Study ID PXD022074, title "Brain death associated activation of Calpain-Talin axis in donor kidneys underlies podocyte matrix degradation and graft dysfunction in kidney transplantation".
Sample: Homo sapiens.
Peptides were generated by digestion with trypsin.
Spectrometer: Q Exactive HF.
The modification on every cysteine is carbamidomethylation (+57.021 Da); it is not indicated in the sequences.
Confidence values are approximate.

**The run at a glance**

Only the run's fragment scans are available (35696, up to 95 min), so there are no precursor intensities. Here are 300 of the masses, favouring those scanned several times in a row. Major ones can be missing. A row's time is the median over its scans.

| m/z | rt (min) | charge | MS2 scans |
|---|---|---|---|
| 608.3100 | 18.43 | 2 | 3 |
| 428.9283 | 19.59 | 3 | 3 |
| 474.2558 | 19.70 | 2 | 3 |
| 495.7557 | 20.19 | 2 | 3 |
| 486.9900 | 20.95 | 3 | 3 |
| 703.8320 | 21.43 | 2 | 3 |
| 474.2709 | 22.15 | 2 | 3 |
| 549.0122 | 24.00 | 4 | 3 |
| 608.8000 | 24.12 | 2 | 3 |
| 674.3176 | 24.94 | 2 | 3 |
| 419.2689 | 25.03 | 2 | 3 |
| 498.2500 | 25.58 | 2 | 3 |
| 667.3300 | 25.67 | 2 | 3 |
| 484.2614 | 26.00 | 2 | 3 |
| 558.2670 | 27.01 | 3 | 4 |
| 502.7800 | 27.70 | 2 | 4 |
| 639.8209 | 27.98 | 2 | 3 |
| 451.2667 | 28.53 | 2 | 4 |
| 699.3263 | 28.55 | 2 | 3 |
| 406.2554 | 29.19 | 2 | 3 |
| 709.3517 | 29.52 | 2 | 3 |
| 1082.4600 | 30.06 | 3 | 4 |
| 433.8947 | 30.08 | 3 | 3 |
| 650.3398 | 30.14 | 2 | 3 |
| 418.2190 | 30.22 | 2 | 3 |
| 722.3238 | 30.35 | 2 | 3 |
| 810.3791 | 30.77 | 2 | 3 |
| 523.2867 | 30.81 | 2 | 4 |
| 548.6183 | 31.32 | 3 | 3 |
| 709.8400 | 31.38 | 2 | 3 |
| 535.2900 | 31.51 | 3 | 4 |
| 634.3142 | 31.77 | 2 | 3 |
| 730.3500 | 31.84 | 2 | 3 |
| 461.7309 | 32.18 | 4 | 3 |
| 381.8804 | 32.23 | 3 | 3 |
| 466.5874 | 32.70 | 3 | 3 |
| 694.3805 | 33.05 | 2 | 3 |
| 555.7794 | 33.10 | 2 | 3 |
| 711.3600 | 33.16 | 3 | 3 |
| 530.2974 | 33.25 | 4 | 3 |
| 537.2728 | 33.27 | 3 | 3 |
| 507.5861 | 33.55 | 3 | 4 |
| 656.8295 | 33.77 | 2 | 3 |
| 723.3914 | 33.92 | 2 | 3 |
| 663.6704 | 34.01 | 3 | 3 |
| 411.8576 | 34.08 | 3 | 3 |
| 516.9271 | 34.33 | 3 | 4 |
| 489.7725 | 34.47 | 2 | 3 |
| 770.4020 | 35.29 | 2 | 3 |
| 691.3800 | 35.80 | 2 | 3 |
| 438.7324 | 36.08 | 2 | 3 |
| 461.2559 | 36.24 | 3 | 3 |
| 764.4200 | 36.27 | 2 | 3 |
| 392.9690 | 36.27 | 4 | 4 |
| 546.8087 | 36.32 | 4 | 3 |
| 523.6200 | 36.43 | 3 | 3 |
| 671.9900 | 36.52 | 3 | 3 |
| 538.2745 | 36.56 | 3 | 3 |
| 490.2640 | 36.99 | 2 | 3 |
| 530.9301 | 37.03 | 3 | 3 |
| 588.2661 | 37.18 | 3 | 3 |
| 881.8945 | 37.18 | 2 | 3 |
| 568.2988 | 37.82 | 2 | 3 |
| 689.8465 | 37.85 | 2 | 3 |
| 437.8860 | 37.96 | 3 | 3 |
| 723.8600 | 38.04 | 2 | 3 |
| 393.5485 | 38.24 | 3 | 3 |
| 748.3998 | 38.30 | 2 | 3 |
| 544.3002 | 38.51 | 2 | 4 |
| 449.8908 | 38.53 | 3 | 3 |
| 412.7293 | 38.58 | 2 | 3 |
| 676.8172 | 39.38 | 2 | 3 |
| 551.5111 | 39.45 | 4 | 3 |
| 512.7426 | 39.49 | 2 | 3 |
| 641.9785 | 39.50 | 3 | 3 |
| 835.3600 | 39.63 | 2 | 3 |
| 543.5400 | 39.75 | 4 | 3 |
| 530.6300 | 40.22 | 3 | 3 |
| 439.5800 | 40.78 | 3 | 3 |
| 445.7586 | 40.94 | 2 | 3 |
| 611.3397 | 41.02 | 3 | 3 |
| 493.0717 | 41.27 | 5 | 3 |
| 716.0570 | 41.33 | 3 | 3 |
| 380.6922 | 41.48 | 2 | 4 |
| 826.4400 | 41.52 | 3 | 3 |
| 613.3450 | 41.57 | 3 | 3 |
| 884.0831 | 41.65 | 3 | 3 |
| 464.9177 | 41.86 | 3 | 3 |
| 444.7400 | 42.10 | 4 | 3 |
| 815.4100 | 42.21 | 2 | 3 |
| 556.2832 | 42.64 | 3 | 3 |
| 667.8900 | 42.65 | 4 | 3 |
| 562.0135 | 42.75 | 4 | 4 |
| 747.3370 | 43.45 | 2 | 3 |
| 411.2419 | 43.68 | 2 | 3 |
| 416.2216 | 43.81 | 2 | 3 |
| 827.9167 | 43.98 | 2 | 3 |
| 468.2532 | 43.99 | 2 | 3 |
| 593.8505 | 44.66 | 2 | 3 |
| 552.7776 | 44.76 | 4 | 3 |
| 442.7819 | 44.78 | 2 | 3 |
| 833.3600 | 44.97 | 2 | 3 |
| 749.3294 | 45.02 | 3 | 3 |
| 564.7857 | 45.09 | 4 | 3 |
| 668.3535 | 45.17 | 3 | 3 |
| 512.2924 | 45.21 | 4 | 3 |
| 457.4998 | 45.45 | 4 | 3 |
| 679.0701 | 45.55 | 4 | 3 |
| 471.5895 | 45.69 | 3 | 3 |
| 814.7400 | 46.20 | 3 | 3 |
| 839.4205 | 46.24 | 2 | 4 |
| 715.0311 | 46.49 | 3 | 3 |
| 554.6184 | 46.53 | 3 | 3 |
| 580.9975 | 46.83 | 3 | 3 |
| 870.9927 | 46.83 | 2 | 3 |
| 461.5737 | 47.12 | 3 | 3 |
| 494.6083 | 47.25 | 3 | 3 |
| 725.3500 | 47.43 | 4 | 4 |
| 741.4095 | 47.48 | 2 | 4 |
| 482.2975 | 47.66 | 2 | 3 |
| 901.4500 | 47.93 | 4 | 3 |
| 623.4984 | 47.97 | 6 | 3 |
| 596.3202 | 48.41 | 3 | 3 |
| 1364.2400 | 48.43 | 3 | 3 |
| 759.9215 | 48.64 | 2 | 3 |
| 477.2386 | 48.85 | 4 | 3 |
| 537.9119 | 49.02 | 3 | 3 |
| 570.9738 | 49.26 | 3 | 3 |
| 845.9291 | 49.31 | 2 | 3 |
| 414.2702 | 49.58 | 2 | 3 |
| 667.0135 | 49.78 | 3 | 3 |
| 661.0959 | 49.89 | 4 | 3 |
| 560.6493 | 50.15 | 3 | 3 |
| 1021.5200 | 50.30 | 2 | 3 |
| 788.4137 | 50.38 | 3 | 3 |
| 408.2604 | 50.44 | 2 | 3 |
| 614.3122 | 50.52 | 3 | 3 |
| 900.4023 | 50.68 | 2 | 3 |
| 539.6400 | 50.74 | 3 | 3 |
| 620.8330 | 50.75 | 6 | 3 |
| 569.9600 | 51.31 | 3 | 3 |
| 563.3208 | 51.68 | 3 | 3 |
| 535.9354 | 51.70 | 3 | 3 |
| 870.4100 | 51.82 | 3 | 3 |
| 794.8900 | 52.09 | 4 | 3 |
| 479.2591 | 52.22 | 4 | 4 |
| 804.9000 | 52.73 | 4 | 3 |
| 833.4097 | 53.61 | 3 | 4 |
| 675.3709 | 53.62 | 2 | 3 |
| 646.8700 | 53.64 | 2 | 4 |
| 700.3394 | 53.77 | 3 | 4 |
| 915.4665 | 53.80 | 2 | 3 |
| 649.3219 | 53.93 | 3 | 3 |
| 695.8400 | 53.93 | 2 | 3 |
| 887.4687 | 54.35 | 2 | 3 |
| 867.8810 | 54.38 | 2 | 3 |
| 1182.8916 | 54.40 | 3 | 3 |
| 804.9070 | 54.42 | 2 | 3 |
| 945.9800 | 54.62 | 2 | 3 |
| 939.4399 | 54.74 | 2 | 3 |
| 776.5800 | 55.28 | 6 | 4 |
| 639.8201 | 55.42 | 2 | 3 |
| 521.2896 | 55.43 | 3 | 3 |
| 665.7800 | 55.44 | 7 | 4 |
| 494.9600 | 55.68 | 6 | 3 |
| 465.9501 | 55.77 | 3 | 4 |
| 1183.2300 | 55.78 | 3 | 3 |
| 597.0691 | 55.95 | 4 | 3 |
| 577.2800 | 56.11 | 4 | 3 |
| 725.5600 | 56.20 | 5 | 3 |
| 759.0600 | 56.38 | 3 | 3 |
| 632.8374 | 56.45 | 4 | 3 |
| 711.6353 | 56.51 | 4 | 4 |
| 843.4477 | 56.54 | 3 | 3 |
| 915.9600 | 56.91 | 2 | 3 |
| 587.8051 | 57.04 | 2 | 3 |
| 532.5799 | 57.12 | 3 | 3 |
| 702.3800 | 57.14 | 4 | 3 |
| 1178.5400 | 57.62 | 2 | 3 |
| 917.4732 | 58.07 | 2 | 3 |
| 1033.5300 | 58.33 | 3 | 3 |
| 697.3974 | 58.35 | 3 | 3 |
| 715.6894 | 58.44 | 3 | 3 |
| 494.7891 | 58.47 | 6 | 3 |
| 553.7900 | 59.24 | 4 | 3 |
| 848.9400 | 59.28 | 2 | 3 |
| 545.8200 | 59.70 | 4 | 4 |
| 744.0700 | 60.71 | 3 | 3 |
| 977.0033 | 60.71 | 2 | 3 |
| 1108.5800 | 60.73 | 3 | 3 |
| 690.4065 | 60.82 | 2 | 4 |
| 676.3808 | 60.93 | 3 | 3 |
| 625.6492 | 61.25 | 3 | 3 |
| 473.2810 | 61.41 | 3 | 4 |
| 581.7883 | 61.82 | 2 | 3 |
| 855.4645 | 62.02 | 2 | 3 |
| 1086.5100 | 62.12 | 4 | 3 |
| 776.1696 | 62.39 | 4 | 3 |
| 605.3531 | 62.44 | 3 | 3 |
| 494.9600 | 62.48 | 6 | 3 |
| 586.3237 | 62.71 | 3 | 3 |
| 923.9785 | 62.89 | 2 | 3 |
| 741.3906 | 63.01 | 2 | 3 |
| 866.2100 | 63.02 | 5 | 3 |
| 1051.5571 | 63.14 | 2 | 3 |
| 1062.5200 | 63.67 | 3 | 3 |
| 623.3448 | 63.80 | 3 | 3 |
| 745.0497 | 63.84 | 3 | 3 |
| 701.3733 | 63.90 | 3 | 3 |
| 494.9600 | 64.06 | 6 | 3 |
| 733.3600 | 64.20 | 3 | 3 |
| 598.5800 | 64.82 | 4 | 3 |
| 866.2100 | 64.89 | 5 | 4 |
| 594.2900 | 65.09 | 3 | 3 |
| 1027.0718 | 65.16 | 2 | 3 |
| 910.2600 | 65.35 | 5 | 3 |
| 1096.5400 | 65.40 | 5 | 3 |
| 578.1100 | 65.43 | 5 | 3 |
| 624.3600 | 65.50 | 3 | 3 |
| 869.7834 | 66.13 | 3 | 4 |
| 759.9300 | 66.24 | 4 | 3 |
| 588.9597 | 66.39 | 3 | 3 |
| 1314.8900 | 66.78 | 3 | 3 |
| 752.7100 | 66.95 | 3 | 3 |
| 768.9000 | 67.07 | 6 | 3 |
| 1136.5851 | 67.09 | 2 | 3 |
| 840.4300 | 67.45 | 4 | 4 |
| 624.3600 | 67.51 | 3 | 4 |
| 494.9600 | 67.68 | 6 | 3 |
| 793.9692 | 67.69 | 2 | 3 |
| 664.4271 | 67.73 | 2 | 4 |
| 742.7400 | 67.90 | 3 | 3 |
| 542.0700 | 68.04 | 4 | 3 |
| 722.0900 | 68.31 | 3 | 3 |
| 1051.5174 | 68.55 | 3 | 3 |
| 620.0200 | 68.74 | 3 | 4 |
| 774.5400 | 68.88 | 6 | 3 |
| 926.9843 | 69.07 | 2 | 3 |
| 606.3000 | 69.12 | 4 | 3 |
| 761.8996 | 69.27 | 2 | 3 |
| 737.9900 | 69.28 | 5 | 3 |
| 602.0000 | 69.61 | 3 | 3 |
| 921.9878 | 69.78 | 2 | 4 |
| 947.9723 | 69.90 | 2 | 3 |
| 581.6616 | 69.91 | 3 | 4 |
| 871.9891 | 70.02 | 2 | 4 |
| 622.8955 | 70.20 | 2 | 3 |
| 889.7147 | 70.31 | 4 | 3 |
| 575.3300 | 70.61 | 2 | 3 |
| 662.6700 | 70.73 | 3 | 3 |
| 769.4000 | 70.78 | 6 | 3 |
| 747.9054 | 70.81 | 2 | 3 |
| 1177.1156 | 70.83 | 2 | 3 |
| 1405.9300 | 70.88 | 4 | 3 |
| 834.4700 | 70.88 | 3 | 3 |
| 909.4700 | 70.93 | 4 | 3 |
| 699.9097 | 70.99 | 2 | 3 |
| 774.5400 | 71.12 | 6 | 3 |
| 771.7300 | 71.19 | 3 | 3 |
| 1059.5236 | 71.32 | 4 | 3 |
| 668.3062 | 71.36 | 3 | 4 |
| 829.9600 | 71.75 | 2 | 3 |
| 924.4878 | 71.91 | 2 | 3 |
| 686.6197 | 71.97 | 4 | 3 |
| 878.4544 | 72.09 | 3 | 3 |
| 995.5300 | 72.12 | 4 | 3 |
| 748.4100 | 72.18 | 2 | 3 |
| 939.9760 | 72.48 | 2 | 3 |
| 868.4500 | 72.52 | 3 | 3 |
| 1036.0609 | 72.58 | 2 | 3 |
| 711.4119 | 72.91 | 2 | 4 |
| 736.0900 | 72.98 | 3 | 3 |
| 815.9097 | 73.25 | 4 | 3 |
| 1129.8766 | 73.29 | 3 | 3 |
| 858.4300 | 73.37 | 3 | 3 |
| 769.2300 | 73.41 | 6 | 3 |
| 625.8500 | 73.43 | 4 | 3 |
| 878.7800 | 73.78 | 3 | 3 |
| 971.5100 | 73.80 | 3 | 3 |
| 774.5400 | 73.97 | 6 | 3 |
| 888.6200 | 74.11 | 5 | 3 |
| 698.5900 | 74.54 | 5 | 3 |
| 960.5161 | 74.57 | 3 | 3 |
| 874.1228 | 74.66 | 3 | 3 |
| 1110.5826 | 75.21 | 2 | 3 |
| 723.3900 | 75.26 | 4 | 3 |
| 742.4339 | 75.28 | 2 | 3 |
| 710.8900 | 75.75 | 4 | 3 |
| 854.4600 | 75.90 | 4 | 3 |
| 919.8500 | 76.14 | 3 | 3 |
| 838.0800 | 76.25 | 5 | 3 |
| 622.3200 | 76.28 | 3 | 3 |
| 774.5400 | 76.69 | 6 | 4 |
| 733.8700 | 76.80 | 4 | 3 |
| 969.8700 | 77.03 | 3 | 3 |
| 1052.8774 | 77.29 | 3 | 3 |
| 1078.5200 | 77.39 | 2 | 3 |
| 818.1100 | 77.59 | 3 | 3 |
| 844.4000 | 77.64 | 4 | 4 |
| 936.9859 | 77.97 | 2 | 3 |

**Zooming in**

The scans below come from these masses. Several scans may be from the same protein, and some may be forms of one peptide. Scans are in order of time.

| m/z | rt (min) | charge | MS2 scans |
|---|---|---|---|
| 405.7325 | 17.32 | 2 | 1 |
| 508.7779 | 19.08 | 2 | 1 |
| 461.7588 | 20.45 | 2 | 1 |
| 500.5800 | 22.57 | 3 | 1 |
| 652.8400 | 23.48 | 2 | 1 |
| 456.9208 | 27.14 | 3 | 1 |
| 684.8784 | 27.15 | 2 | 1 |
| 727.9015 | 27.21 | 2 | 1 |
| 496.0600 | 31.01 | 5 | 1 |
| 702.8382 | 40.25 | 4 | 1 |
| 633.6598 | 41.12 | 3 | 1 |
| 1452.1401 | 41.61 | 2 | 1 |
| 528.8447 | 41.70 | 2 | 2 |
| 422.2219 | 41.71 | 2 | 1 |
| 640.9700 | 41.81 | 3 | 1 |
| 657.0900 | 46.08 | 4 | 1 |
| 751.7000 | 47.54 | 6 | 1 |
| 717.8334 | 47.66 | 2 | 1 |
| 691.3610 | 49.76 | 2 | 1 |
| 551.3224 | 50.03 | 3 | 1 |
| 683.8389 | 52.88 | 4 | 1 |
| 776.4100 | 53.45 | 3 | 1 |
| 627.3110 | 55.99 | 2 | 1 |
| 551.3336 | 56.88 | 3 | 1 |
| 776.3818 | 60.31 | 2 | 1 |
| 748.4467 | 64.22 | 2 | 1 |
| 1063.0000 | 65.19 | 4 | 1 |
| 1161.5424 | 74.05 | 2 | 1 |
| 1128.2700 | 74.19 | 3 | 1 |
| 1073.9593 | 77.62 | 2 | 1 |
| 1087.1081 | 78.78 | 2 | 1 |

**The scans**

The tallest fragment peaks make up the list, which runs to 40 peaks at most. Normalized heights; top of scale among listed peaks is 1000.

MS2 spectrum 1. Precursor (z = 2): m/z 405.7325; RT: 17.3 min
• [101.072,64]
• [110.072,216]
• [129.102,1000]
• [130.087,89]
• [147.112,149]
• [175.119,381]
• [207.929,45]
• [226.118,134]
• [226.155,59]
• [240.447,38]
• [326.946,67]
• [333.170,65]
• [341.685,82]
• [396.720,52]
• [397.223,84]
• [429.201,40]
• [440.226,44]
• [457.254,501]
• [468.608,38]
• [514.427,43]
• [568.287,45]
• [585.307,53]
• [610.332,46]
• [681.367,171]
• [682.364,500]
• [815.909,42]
Proposed sequence: KPQPGQR (confidence 0.99)
Protein: Arf-GAP with coiled-coil, ANK repeat and PH domain-containing protein 2 (ACAP2, Q15057)
Explained peaks: 457.254 y(4), 682.364 y(6), 175.119 y(1), 226.118 int PQ, 397.223 p-NH3^2, 341.685 y(6)^2, 333.170 y(6)-NH3^2, 101.072 imm Q, 226.155 b(2), 585.307 y(5), 568.287 y(5)-NH3, 440.226 y(4)-NH3

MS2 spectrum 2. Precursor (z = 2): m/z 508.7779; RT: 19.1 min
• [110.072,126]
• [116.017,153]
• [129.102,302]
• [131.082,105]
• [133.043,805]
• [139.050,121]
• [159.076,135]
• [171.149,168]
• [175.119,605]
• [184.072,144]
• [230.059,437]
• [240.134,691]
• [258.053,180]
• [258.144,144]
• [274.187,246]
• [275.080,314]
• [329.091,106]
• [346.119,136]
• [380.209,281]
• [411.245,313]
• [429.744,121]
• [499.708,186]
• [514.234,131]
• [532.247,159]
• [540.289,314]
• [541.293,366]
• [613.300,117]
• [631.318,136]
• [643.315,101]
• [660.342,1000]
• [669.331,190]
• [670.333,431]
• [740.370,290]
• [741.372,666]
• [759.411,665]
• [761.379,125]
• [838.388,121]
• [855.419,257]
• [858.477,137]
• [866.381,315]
Proposed sequence: GTVVGGRQDK (confidence 0.90)
Protein: E3 UFM1-protein ligase 1 (UFL1, O94874)
Explained peaks: 660.342 y(6), 240.134 b(3)-H2O, 759.411 y(7), 129.102 y(1)-H2O, 380.209 y(7)^2, 258.144 b(3), 858.477 y(8), 159.076 b(2), 429.744 y(8)^2, 131.082 a(2), 643.315 y(6)-NH3
Probable co-eluting peptide: CNAEEHVR [z=2] - 175.119 y(1), 274.187 y(2), 275.080 b(2), 346.119 b(3), 411.245 y(3), 540.289 y(4), 669.331 y(5), 740.370 y(6)

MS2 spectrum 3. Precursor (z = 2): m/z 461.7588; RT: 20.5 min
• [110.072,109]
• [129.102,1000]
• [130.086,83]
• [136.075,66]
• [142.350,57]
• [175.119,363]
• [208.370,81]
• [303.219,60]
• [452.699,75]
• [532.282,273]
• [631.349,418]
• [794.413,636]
Proposed sequence: KYVTGAQR (confidence 0.99)
Protein: Centromere/kinetochore protein zw10 homolog (ZW10, O43264)
Explained peaks: 794.413 y(7), 631.349 y(6), 175.119 y(1), 532.282 y(5), 136.075 imm Y

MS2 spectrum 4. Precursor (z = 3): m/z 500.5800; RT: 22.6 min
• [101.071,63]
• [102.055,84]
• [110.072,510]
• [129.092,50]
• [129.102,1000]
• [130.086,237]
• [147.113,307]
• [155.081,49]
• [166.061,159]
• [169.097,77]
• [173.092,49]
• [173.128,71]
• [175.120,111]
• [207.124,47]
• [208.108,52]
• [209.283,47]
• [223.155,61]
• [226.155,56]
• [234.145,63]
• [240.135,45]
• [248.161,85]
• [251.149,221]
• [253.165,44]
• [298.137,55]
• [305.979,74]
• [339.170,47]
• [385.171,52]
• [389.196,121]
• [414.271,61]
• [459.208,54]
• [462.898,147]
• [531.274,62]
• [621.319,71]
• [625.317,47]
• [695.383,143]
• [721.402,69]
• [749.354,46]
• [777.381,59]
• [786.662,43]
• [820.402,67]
Proposed sequence: EAKEQHPDMSVTK (confidence 0.55)
Protein: Band 4.1-like protein 3 (EPB41L3, Q9Y2J2) (or a close relative), if the peptide is right
Explained peaks: 129.102 y(1)-H2O, 110.072 imm H, 147.113 y(1), 130.086 y(1)-NH3, 389.196 y(7)^2, 248.161 y(2), 102.055 a(1), 820.402 b(7), 101.071 imm Q, 777.381 y(7), 459.208 b(8)-H2O^2, 173.092 a(2)

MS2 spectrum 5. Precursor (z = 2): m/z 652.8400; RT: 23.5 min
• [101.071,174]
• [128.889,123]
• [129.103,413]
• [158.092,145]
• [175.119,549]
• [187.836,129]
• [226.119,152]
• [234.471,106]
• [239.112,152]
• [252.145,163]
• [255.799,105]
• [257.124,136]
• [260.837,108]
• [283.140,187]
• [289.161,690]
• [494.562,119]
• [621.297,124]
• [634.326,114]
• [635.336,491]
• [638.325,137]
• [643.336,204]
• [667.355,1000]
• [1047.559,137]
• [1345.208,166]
Proposed sequence: GPQVQQPPPSNR (confidence 0.90)
Protein: Protein transport protein Sec23A (SEC23A, Q15436)
Explained peaks: 667.355 y(6), 289.161 y(2), 175.119 y(1), 283.140 b(3), 101.071 imm Q, 226.119 int PQ, 158.092 y(1)-NH3, 638.325 b(6), 257.124 int QQ, 621.297 b(6)-NH3

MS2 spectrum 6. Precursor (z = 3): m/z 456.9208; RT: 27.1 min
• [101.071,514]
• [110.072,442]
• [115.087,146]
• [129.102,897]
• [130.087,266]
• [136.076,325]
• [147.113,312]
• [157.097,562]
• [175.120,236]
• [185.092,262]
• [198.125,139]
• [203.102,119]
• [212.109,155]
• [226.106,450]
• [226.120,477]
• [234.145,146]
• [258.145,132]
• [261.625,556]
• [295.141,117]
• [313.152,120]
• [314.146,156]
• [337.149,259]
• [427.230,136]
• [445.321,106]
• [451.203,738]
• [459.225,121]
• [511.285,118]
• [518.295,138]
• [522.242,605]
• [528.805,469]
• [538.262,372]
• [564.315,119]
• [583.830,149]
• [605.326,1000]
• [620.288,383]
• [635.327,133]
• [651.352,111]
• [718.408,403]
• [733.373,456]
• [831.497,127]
Proposed sequence: SPQPQLLSNKEK (confidence 0.99)
Protein: Leucine--tRNA ligase, mitochondrial (LARS2, Q15031)
Explained peaks: 605.326 y(5), 129.102 y(1)-H2O, 157.097 a(2), 101.071 imm Q, 528.805 y(9)^2, 718.408 y(6), 538.262 b(5), 147.113 y(1), 130.087 y(1)-NH3, 185.092 b(2), 583.830 y(10)-H2O^2, 518.295 y(4), 258.145 y(2)-H2O, 831.497 y(7), 313.152 b(3), 564.315 int PQPQL, 295.141 b(3)-H2O, 651.352 b(6)

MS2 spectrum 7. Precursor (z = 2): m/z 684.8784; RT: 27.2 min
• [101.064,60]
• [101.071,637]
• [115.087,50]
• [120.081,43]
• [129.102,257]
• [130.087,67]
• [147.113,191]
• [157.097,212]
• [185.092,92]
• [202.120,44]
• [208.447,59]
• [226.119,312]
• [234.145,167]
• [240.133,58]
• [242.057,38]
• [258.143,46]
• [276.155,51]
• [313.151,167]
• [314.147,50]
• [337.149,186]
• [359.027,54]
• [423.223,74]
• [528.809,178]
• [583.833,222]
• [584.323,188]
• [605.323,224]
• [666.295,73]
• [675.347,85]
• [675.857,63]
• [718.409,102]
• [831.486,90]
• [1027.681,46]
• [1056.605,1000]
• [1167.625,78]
Same neutral mass as scan 6, at another charge and at about the same time. Recurring here: scan 6's b(2), b(3), y(1), y(5), y(6), y(7) and y(9)^2.
Proposed sequence: SPQPQLLSNKEK (confidence 0.99)
Protein: Leucine--tRNA ligase, mitochondrial (LARS2, Q15031)
Explained peaks: 1056.605 y(9), 101.071 imm Q, 226.119 int PQ, 129.102 y(1)-H2O, 605.323 y(5), 583.833 y(10)-H2O^2, 157.097 a(2), 147.113 y(1), 584.323 y(10)-NH3^2, 528.809 y(9)^2, 313.151 b(3), 718.409 y(6), 185.092 b(2), 831.486 y(7), 130.087 y(1)-NH3, 276.155 y(2), 258.143 y(2)-H2O

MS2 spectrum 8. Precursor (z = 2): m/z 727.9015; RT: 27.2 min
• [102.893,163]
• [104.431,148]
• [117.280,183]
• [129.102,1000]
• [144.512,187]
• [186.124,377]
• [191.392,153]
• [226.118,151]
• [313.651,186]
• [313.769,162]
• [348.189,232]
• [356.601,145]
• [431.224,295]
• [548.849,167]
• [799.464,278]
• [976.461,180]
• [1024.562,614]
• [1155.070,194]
Proposed sequence: ASGKSPQPQLLSNK (confidence 0.60)
Protein: Leucine--tRNA ligase, mitochondrial (LARS2, Q15031), if the peptide is right
Explained peaks: 129.102 y(1)-H2O, 1024.562 y(9), 431.224 b(5), 799.464 y(7), 348.189 y(3)

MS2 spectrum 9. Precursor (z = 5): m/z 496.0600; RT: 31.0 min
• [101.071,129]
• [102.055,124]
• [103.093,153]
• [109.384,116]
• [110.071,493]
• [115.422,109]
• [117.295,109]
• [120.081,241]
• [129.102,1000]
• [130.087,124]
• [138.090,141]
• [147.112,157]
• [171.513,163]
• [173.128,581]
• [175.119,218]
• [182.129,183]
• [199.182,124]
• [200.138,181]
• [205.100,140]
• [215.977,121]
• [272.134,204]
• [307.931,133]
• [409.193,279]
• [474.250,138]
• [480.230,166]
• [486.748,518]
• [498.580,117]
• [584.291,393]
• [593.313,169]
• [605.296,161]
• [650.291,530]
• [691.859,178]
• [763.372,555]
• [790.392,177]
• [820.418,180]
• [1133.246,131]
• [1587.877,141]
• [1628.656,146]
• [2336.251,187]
Proposed sequence: unassigned

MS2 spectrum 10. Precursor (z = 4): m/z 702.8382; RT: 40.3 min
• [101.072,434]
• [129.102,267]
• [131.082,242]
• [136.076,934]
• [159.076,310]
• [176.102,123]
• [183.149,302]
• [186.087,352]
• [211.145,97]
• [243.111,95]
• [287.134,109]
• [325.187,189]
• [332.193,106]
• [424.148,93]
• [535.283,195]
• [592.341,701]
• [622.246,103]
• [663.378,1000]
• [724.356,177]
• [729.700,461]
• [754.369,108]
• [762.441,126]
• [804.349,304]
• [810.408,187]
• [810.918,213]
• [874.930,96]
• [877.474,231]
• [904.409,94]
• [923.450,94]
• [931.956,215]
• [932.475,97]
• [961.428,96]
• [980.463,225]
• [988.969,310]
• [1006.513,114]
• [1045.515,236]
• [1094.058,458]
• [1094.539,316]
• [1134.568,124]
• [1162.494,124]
Proposed sequence: TGQGDYPLNNELDKEQEDVASTTRK (confidence 0.99)
Protein: E3 UFM1-protein ligase 1 (UFL1, O94874)
Explained peaks: 663.378 y(6), 136.076 imm Y, 592.341 y(5), 729.700 y(19)^3, 1094.058 y(19)^2, 101.072 imm Q, 186.087 int GQ, 159.076 b(2), 988.969 y(17)^2, 183.149 int PL-CO, 129.102 y(1)-H2O, 131.082 a(2), 1045.515 y(18)^2, 877.474 y(8), 980.463 y(17)-NH3^2, 931.956 y(16)^2, 325.187 int PLN, 810.408 y(14)^2, 762.441 y(7), 1134.568 y(10), 1006.513 y(9), 287.134 b(3), 332.193 y(6)^2, 622.246 b(6), 211.145 int PL, 874.930 y(15)^2, 923.450 y(16)-NH3^2

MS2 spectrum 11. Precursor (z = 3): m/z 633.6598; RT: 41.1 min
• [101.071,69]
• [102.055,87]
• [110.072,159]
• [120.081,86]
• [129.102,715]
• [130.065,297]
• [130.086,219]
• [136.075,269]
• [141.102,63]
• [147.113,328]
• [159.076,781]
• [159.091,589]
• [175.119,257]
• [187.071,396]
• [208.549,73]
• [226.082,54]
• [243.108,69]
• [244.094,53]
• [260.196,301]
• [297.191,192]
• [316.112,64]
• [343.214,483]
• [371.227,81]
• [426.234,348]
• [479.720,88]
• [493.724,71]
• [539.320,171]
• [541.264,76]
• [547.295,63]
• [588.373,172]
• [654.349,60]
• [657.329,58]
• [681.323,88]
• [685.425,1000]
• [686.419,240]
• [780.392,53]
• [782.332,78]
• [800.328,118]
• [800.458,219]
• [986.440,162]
Proposed sequence: DAENQKNWLDPAKEIK (confidence 0.99)
Protein: Band 4.1-like protein 3 (EPB41L3, Q9Y2J2)
Explained peaks: 685.425 y(6), 159.076 a(2), 129.102 y(1)-H2O, 159.091 imm W, 343.214 y(6)^2, 187.071 b(2), 426.234 int PAKE, 147.113 y(1), 260.196 y(2), 130.086 y(1)-NH3, 800.458 y(7), 297.191 int PAK, 588.373 y(5), 539.320 int PAKEI, 986.440 b(8), 102.055 imm E, 371.227 y(3)-H2O, 782.332 b(7)-H2O, 541.264 b(9)-H2O^2, 493.724 b(8)^2, 101.071 imm Q, 243.108 int NQ, 316.112 b(3), 226.082 int EN-H2O, 244.094 int EN

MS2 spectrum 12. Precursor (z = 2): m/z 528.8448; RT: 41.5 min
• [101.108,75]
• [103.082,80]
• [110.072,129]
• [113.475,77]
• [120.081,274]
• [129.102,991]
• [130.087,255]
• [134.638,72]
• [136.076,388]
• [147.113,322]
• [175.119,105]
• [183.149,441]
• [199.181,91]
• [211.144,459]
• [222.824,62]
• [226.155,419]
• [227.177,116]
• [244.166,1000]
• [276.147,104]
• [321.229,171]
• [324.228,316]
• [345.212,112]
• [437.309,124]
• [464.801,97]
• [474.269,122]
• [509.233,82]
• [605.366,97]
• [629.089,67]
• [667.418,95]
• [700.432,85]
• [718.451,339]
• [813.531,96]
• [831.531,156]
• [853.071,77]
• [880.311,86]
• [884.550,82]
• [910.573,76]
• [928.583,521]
Proposed sequence: KPLIIFTPK (confidence 0.99)
Protein: 2-oxoglutarate dehydrogenase complex component E1 (OGDH, Q02218) (or a close relative)
Explained peaks: 244.166 y(2), 129.102 y(1)-H2O, 928.583 y(8), 211.144 int PL, 183.149 int PL-CO, 226.155 b(2), 718.451 y(6), 147.113 y(1), 324.228 int PLI, 120.081 imm F, 130.087 y(1)-NH3, 321.229 b(3)-H2O, 831.531 y(7), 437.309 int PLII, 474.269 y(4)-H2O, 227.177 int LI, 345.212 y(3), 464.801 y(8)^2, 605.366 y(5), 813.531 b(7), 199.181 int LI-CO, 700.432 y(6)-H2O, 910.573 b(8), 101.108 a(1)

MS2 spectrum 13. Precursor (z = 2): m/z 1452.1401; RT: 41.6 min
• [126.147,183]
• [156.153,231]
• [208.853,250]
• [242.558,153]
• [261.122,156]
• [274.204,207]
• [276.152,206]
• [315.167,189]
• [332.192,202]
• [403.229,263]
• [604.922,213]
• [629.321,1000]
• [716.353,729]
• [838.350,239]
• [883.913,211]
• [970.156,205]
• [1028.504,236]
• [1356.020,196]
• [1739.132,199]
Proposed sequence: LGEDPYYTENGGGQGYSSGPGTSPEAQGK (confidence 0.60)
Protein: Hematopoietic progenitor cell antigen CD34 (CD34, P28906), if the peptide is right
Explained peaks: 629.321 y(6), 716.353 y(7), 403.229 y(4), 838.350 b(7), 1028.504 y(11), 332.192 y(3), 315.167 y(3)-NH3, 261.122 int PY

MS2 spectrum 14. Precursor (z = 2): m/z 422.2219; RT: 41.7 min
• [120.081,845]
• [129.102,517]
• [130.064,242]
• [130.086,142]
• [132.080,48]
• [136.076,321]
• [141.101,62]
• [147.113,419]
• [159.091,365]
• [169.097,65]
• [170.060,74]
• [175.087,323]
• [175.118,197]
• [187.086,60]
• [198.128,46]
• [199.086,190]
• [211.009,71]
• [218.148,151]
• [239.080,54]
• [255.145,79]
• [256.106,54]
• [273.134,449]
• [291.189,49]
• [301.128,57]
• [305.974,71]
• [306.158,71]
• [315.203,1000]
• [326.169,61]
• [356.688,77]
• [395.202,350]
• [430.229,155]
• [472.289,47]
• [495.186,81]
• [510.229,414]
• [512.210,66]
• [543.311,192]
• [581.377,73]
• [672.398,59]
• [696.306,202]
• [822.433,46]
Proposed sequence: NWLDPAK (confidence 0.98)
Protein: Band 4.1-like protein 3 (EPB41L3, Q9Y2J2) (or a close relative)
Explained peaks: 315.203 y(3), 129.102 y(1)-H2O, 273.134 a(2), 147.113 y(1), 159.091 imm W, 543.311 y(5), 430.229 y(4), 218.148 y(2), 130.086 y(1)-NH3, 356.688 y(6)-NH3^2, 512.210 b(4)-NH3, 326.169 int LDP, 301.128 b(2)

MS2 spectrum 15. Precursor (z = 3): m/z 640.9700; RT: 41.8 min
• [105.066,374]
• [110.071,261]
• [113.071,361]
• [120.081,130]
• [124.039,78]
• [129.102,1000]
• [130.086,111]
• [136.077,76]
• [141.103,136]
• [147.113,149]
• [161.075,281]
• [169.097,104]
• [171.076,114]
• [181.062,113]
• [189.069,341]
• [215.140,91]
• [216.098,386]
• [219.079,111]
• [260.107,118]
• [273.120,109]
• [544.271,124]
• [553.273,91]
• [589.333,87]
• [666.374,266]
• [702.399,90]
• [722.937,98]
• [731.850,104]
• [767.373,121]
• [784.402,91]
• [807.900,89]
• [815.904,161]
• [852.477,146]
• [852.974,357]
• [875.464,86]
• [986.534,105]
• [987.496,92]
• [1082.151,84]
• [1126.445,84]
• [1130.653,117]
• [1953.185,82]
Proposed sequence: GMTPAEAEM[Oxidation]HFLENAKK picked at isotope +1 (confidence 0.90)
Protein: Band 4.1-like protein 3 (EPB41L3, Q9Y2J2)
Explained peaks: 129.102 y(1)-H2O, 189.069 b(2), 161.075 a(2), 110.071 imm H, 815.904 y(14)^2, 147.113 y(1), 120.081 imm F, 544.271 y(14)^3, 767.373 y(13)^2, 130.086 y(1)-NH3, 986.534 y(8), 731.850 y(12)^2, 589.333 y(5)

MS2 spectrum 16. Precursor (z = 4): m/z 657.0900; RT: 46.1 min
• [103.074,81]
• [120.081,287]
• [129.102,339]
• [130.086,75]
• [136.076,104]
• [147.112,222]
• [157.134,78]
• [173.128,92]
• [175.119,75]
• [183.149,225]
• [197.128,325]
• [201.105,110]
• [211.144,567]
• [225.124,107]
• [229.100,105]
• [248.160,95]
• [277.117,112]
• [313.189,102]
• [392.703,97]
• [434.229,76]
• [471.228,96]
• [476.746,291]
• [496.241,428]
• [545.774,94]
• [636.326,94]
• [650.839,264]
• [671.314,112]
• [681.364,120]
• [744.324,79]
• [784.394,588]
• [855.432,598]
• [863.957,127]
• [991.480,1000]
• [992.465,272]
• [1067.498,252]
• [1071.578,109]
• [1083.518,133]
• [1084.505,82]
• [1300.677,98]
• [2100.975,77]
Proposed sequence: LAARQEDAPMIEPLVPEEKMETK (confidence 0.90)
Protein: a variant or close relative of Band 4.1-like protein 3 (EPB41L3, Q9Y2J2)
Explained peaks: 991.480 y(8), 855.432 b(8), 784.394 b(7), 211.144 int PL, 496.241 y(8)^2, 129.102 y(1)-H2O, 197.128 int VP, 476.746 b(9)^2, 650.839 y(11)^2, 183.149 int PL-CO, 147.112 y(1), 1083.518 b(10), 681.364 int PMIEPL, 201.105 int PM-CO, 229.100 int PM, 1300.677 y(11), 392.703 b(7)^2, 471.228 int PMIE, 248.160 y(2), 545.774 y(9)^2, 636.326 y(5), 744.324 int PEEKME, 157.134 a(2), 434.229 y(11)^3, 130.086 y(1)-NH3

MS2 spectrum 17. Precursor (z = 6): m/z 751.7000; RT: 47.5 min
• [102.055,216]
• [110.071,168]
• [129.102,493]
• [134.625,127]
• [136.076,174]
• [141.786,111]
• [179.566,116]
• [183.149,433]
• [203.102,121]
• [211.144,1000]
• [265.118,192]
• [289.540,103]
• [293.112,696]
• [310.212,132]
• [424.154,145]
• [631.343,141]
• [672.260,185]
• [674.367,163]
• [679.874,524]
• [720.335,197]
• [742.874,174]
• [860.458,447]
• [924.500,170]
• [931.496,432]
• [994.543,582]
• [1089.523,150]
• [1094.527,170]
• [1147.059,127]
Proposed sequence: QEDAPMIEPLVPEEKM[Oxidation]ETKTESSGIETEPTVHHLPLSTEK picked at isotope +2 (confidence 0.35); else QEDAPM[Oxidation]IEPLVPEEKMETKTESSGIETEPTVHHLPLSTEK picked at isotope +2 (confidence 0.10); else QEDAPMIEP[Oxidation]LVPEEKMETKTESSGIETEPTVHHLPLSTEK picked at isotope +2 (confidence 0.05); else QEDAPMIEPLVP[Oxidation]EEKMETKTESSGIETEPTVHHLPLSTEK picked at isotope +2 (confidence 0.05)
Protein: a variant or close relative of Band 4.1-like protein 3 (EPB41L3, Q9Y2J2), if the peptide is right
Explained peaks (top candidate): 679.874 y(12)^2, 129.102 y(1)-H2O, 102.055 imm E, 672.260 b(6), 924.500 y(8), 110.071 imm H, 674.367 y(6), 631.343 y(11)^2

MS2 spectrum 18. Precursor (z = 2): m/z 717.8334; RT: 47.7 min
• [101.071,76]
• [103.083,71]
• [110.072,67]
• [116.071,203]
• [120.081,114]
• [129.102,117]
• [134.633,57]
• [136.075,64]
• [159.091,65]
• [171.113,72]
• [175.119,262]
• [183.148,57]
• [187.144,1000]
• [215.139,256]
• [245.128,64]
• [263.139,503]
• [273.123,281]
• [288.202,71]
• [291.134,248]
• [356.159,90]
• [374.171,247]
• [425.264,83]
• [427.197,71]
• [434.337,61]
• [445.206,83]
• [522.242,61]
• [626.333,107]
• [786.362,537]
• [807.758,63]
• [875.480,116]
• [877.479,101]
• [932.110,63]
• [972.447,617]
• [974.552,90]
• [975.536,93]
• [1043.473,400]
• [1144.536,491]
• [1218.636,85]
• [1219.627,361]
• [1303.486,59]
Proposed sequence: none found

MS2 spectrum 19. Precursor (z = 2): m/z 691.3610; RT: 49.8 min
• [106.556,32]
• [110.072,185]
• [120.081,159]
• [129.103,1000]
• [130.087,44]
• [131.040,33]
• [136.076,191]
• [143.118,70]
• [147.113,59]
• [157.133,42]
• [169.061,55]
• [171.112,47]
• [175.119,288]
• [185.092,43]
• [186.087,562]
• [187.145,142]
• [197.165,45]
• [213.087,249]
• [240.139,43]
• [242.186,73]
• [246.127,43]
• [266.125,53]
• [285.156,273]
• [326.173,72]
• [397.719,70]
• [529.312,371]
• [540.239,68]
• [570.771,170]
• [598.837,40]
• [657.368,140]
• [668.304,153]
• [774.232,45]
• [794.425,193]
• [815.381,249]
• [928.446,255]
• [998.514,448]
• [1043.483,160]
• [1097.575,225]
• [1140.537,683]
Proposed sequence: KLPDIFQSYDR (confidence 0.99)
Protein: Protein FAM91A1 (FAM91A1, Q658Y4) (or a close relative)
Explained peaks: 1140.537 y(9), 175.119 y(1), 928.446 y(7), 815.381 y(6), 136.076 imm Y, 570.771 y(9)^2, 1043.483 y(8), 120.081 imm F, 668.304 y(5), 242.186 b(2), 326.173 int LPD, 540.239 y(4)

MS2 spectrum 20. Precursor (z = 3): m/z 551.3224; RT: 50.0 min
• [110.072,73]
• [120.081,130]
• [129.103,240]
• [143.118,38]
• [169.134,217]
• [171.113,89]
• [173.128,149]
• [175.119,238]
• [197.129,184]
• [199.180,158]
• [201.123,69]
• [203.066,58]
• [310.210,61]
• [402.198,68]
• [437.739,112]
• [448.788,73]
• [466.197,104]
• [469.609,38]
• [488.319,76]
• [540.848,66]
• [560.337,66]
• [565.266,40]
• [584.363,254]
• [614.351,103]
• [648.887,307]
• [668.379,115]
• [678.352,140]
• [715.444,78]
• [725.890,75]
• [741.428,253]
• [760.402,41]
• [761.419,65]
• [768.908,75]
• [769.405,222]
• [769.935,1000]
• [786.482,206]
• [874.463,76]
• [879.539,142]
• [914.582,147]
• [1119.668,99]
Proposed sequence: IGGQESALPLREIIR (confidence 0.99)
Protein: 2-oxoglutarate dehydrogenase complex component E1 (OGDH, Q02218)
Explained peaks: 769.935 y(14)^2, 648.887 y(11)^2, 584.363 y(10)^2, 741.428 y(13)^2, 175.119 y(1), 879.539 y(7)-NH3, 171.113 b(2), 448.788 y(7)^2, 540.848 y(9)^2, 761.419 y(14)-NH3^2, 143.118 a(2)

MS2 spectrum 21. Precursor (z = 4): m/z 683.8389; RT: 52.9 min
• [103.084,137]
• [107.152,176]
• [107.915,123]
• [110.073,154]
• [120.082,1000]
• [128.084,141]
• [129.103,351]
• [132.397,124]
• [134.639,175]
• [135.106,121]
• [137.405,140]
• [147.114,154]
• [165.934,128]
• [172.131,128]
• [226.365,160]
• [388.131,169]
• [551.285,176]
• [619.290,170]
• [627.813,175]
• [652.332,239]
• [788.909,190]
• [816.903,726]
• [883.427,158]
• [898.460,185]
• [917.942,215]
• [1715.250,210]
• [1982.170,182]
Proposed sequence: ITEEERHVQDQPLGMAFVTFQEK (confidence 0.90)
Protein: Mechanosensitive cation channel TMEM63A (TMEM63A, O94886)
Explained peaks: 120.082 imm F, 816.903 b(14)^2, 129.103 y(1)-H2O, 652.332 y(5), 917.942 b(16)^2, 898.460 y(7), 551.285 y(4), 619.290 b(10)^2, 147.114 y(1), 110.073 imm H

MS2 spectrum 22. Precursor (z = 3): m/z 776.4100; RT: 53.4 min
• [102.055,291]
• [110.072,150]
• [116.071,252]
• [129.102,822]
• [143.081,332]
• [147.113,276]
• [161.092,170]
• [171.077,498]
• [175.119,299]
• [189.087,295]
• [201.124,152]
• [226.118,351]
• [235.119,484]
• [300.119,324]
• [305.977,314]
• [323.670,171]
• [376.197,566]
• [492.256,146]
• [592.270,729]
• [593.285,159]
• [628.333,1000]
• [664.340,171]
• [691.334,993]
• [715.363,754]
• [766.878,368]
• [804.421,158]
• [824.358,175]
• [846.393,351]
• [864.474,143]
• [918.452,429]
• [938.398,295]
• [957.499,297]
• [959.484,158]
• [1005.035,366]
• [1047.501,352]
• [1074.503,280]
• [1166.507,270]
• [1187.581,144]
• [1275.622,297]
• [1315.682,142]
Proposed sequence: unknown
Seems to contain ions of: HPSAVTACNLDLENLVTDSNR [z=3] - 175.119 y(1), 235.119 b(2), 492.256 b(5), 592.270 y(5), 664.340 b(7), 691.334 y(6), 804.421 y(7), 1047.501 y(9), 1275.622 y(11)

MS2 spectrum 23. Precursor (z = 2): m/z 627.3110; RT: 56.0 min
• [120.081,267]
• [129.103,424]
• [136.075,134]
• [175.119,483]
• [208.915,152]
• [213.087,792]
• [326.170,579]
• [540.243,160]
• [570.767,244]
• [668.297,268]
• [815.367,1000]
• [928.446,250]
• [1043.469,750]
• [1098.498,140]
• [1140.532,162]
Against scan 19, this peptide measures about 128.10 Da lighter. Recurring here: scan 19's y(1), y(4), y(5), y(6), y(7), y(8), y(9) and y(9)^2.
Proposed sequence: LPDIFQSYDR (confidence 0.99)
Protein: Protein FAM91A1 (FAM91A1, Q658Y4) (or a close relative)
Explained peaks: 815.367 y(6), 213.087 int PD, 1043.469 y(8), 326.170 b(3), 175.119 y(1), 668.297 y(5), 120.081 imm F, 928.446 y(7), 570.767 y(9)^2, 1140.532 y(9), 540.243 y(4), 136.075 imm Y

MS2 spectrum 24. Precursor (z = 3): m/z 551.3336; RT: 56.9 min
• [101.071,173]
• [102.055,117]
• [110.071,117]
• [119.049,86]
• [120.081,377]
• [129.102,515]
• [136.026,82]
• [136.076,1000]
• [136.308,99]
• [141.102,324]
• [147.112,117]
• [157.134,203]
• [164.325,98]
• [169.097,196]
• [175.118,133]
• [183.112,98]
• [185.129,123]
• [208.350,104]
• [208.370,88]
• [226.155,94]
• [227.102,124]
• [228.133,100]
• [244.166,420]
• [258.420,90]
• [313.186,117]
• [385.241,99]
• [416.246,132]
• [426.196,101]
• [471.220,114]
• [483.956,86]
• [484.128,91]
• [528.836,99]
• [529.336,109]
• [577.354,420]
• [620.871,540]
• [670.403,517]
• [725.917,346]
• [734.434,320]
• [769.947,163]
Proposed sequence: LAQVSPELLLASVRR (confidence 0.99)
Protein: Exportin-T (XPOT, O43592)
Explained peaks: 620.871 y(11)^2, 670.403 y(12)^2, 577.354 y(10)^2, 725.917 y(13)-NH3^2, 734.434 y(13)^2, 157.134 a(2), 101.071 imm Q, 769.947 y(14)^2, 175.118 y(1), 185.129 b(2), 313.186 b(3), 102.055 imm E, 529.336 y(9)^2 13C, 385.241 int LLAS, 528.836 y(9)^2

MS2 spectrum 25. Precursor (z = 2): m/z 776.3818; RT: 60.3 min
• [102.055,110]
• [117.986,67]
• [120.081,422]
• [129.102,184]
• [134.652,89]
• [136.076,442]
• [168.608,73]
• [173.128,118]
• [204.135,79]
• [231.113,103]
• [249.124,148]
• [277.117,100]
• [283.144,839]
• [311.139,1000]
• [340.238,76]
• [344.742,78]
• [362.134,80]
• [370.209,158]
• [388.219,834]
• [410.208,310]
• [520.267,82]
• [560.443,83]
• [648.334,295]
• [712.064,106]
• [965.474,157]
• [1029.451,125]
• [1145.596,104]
Proposed sequence: FYVLSM[Oxidation]FPYPSGK (confidence 0.99)
Protein: Leucine--tRNA ligase, mitochondrial (LARS2, Q15031)
Explained peaks: 311.139 b(2), 283.144 a(2), 388.219 y(4), 136.076 imm Y, 120.081 imm F, 410.208 b(3), 648.334 y(6), 129.102 y(1)-H2O, 370.209 y(4)-H2O, 965.474 y(9)-CH4SO, 204.135 y(2)

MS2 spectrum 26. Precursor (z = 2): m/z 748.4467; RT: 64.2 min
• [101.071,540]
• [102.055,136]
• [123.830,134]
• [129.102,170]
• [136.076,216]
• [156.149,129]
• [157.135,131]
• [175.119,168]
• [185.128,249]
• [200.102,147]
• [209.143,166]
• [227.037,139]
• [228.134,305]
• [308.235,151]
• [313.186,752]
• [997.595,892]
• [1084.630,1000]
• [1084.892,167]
Against scan 24, this peptide measures about 156.10 Da lighter. Shared peaks include that scan's b(2), b(3) and y(1).
Proposed sequence: LAQVSPELLLASVR (confidence 0.90)
Protein: Exportin-T (XPOT, O43592)
Explained peaks: 1084.630 y(10), 997.595 y(9), 313.186 b(3), 101.071 imm Q, 228.134 int QV, 185.128 b(2), 175.119 y(1), 200.102 int AQ, 102.055 imm E, 157.135 a(2)

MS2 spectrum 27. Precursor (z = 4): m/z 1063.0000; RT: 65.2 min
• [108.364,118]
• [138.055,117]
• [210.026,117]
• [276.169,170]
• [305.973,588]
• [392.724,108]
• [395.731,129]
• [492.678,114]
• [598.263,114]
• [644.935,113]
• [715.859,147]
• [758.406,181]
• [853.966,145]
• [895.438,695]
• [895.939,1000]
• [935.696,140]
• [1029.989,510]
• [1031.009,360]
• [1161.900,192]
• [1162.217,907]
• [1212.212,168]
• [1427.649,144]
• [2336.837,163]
Proposed sequence: no peptide assigned

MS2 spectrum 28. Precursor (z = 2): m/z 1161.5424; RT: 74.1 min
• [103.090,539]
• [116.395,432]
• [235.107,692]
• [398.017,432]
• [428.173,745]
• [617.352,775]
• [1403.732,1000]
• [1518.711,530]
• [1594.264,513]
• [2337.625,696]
Proposed sequence: no reliable match

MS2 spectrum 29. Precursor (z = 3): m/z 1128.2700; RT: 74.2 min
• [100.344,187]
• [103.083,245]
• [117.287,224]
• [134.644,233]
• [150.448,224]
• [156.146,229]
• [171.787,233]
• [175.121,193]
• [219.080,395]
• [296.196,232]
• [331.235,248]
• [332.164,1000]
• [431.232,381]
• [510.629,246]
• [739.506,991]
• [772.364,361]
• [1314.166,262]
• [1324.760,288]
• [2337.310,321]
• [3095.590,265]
Proposed sequence: M[Oxidation]ALVPGKDCLTPVMAVNMLTQQEVPVVILAK picked at isotope +1 (confidence 0.35); else M[Oxidation]ALVPGKDCLTPVMAVN[Deamidated]MLTQQEVPVVILAK (confidence 0.20)
Protein: Leucine--tRNA ligase, mitochondrial (LARS2, Q15031), if the peptide is right
Explained peaks (top candidate): 332.164 b(3), 739.506 y(7), 219.080 b(2), 431.232 b(4), 331.235 y(3), 296.196 int VPV

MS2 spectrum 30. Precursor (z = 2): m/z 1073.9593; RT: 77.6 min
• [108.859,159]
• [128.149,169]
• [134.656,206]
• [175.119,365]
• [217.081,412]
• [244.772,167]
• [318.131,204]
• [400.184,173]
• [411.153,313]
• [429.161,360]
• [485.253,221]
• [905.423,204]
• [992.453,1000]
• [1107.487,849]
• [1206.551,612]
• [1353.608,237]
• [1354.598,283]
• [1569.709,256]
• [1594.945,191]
Proposed sequence: ETDTMDTFVDSAWYYFR (confidence 0.99)
Protein: Leucine--tRNA ligase, mitochondrial (LARS2, Q15031)
Explained peaks: 992.453 y(7), 1107.487 y(8), 1206.551 y(9), 217.081 int TD, 175.119 y(1), 429.161 b(4)-H2O, 1569.709 y(12), 1353.608 y(10), 485.253 y(3), 905.423 y(6), 318.131 a(3)

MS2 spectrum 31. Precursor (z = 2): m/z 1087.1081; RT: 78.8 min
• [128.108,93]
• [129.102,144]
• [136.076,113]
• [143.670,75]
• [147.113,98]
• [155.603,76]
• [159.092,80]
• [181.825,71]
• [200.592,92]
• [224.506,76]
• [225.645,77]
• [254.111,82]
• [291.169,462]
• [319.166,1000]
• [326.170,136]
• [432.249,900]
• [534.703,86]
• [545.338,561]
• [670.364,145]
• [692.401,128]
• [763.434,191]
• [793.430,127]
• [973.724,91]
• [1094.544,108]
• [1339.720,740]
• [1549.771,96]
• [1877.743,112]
Proposed sequence: [Acetyl]-LYILFAAPPEKDILWDVK (confidence 0.40)
Protein: Leucine--tRNA ligase, mitochondrial (LARS2, Q15031), if the peptide is right
Explained peaks: 319.166 b(2), 432.249 b(3), 1339.720 y(11), 545.338 b(4), 291.169 a(2), 763.434 b(6), 670.364 y(11)^2, 129.102 y(1)-H2O, 692.401 b(5), 136.076 imm Y, 147.113 y(1), 128.108 a(1), 159.092 imm W

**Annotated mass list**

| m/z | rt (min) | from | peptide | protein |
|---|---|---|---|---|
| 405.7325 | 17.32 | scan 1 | KPQPGQR | ACAP2 |
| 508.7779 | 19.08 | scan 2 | GTVVGGRQDK | UFL1 |
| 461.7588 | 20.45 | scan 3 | KYVTGAQR | ZW10 |
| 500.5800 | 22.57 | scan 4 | EAKEQHPDMSVTK (uncertain) | EPB41L3 (or a close relative), if the peptide is right |
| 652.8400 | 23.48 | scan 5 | GPQVQQPPPSNR | SEC23A |
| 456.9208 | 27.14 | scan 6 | SPQPQLLSNKEK | LARS2 |
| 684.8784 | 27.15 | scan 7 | SPQPQLLSNKEK | LARS2 |
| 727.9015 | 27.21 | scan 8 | ASGKSPQPQLLSNK (uncertain) | LARS2, if the peptide is right |
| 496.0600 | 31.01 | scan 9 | unknown | - |
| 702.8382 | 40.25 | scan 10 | TGQGDYPLNNELDKEQEDVASTTRK | UFL1 |
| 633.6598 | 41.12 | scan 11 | DAENQKNWLDPAKEIK | EPB41L3 |
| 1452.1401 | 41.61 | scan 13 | LGEDPYYTENGGGQGYSSGPGTSPEAQGK (uncertain) | CD34, if the peptide is right |
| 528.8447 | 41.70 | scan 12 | KPLIIFTPK | OGDH (or a close relative) |
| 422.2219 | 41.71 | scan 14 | NWLDPAK | EPB41L3 (or a close relative) |
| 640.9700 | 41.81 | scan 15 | GMTPAEAEM[Oxidation]HFLENAKK picked at isotope +1 | EPB41L3 |
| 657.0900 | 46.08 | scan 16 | LAARQEDAPMIEPLVPEEKMETK | a variant or close relative of EPB41L3 |
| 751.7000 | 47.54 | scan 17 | QEDAPMIEPLVPEEKM[Oxidation]ETKTESSGIETEPTVHHLPLSTEK picked at isotope +2 (only a guess) | a variant or close relative of EPB41L3, if the peptide is right |
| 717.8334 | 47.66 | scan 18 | unknown | - |
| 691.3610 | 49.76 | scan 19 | KLPDIFQSYDR | FAM91A1 (or a close relative) |
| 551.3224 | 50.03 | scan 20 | IGGQESALPLREIIR | OGDH |
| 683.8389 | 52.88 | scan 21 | ITEEERHVQDQPLGMAFVTFQEK | TMEM63A |
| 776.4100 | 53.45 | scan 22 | unknown | - |
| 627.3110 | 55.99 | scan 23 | LPDIFQSYDR | FAM91A1 (or a close relative) |
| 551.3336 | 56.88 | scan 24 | LAQVSPELLLASVRR | XPOT |
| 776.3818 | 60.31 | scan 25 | FYVLSM[Oxidation]FPYPSGK | LARS2 |
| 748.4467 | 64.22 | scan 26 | LAQVSPELLLASVR | XPOT |
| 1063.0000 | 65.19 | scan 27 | unknown | - |
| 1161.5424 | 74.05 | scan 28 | unknown | - |
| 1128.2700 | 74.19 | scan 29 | M[Oxidation]ALVPGKDCLTPVMAVNMLTQQEVPVVILAK picked at isotope +1 (only a guess) | LARS2, if the peptide is right |
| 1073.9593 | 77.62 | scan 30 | ETDTMDTFVDSAWYYFR | LARS2 |
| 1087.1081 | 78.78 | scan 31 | [Acetyl]-LYILFAAPPEKDILWDVK (only a guess) | LARS2, if the peptide is right |

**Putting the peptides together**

- Scans 2 and 10: 2 peptides of E3 UFM1-protein ligase 1 (UFL1, O94874). These scans cover residues 232-241 and 746-770 of its 794 residues.
- Scans 6, 7, 25 and 30: 3 peptides of Leucine--tRNA ligase, mitochondrial (LARS2, Q15031). These scans cover residues 84-96, 516-532 and 711-722 of its 903 residues. Scans 8, 29 and 31 may belong here too.
- Scans 11, 14, 15 and 16: 4 peptides of Band 4.1-like protein 3 (EPB41L3, Q9Y2J2) or of its close relatives. Scans 4 and 17 may belong here too.
- Scans 12 and 20: 2 peptides of 2-oxoglutarate dehydrogenase complex component E1 (OGDH, Q02218). These scans cover residues 194-208 and 852-860 of its 1023 residues. 1 of the peptides could also come from a close relative.
- Scans 19 and 23: 2 peptides of Protein FAM91A1 (FAM91A1, Q658Y4). These scans cover residues 559-569 of its 838 residues. Each could also come from a close relative.
- Scans 24 and 26: 2 peptides of Exportin-T (XPOT, O43592). These scans cover residues 415-429 of its 962 residues.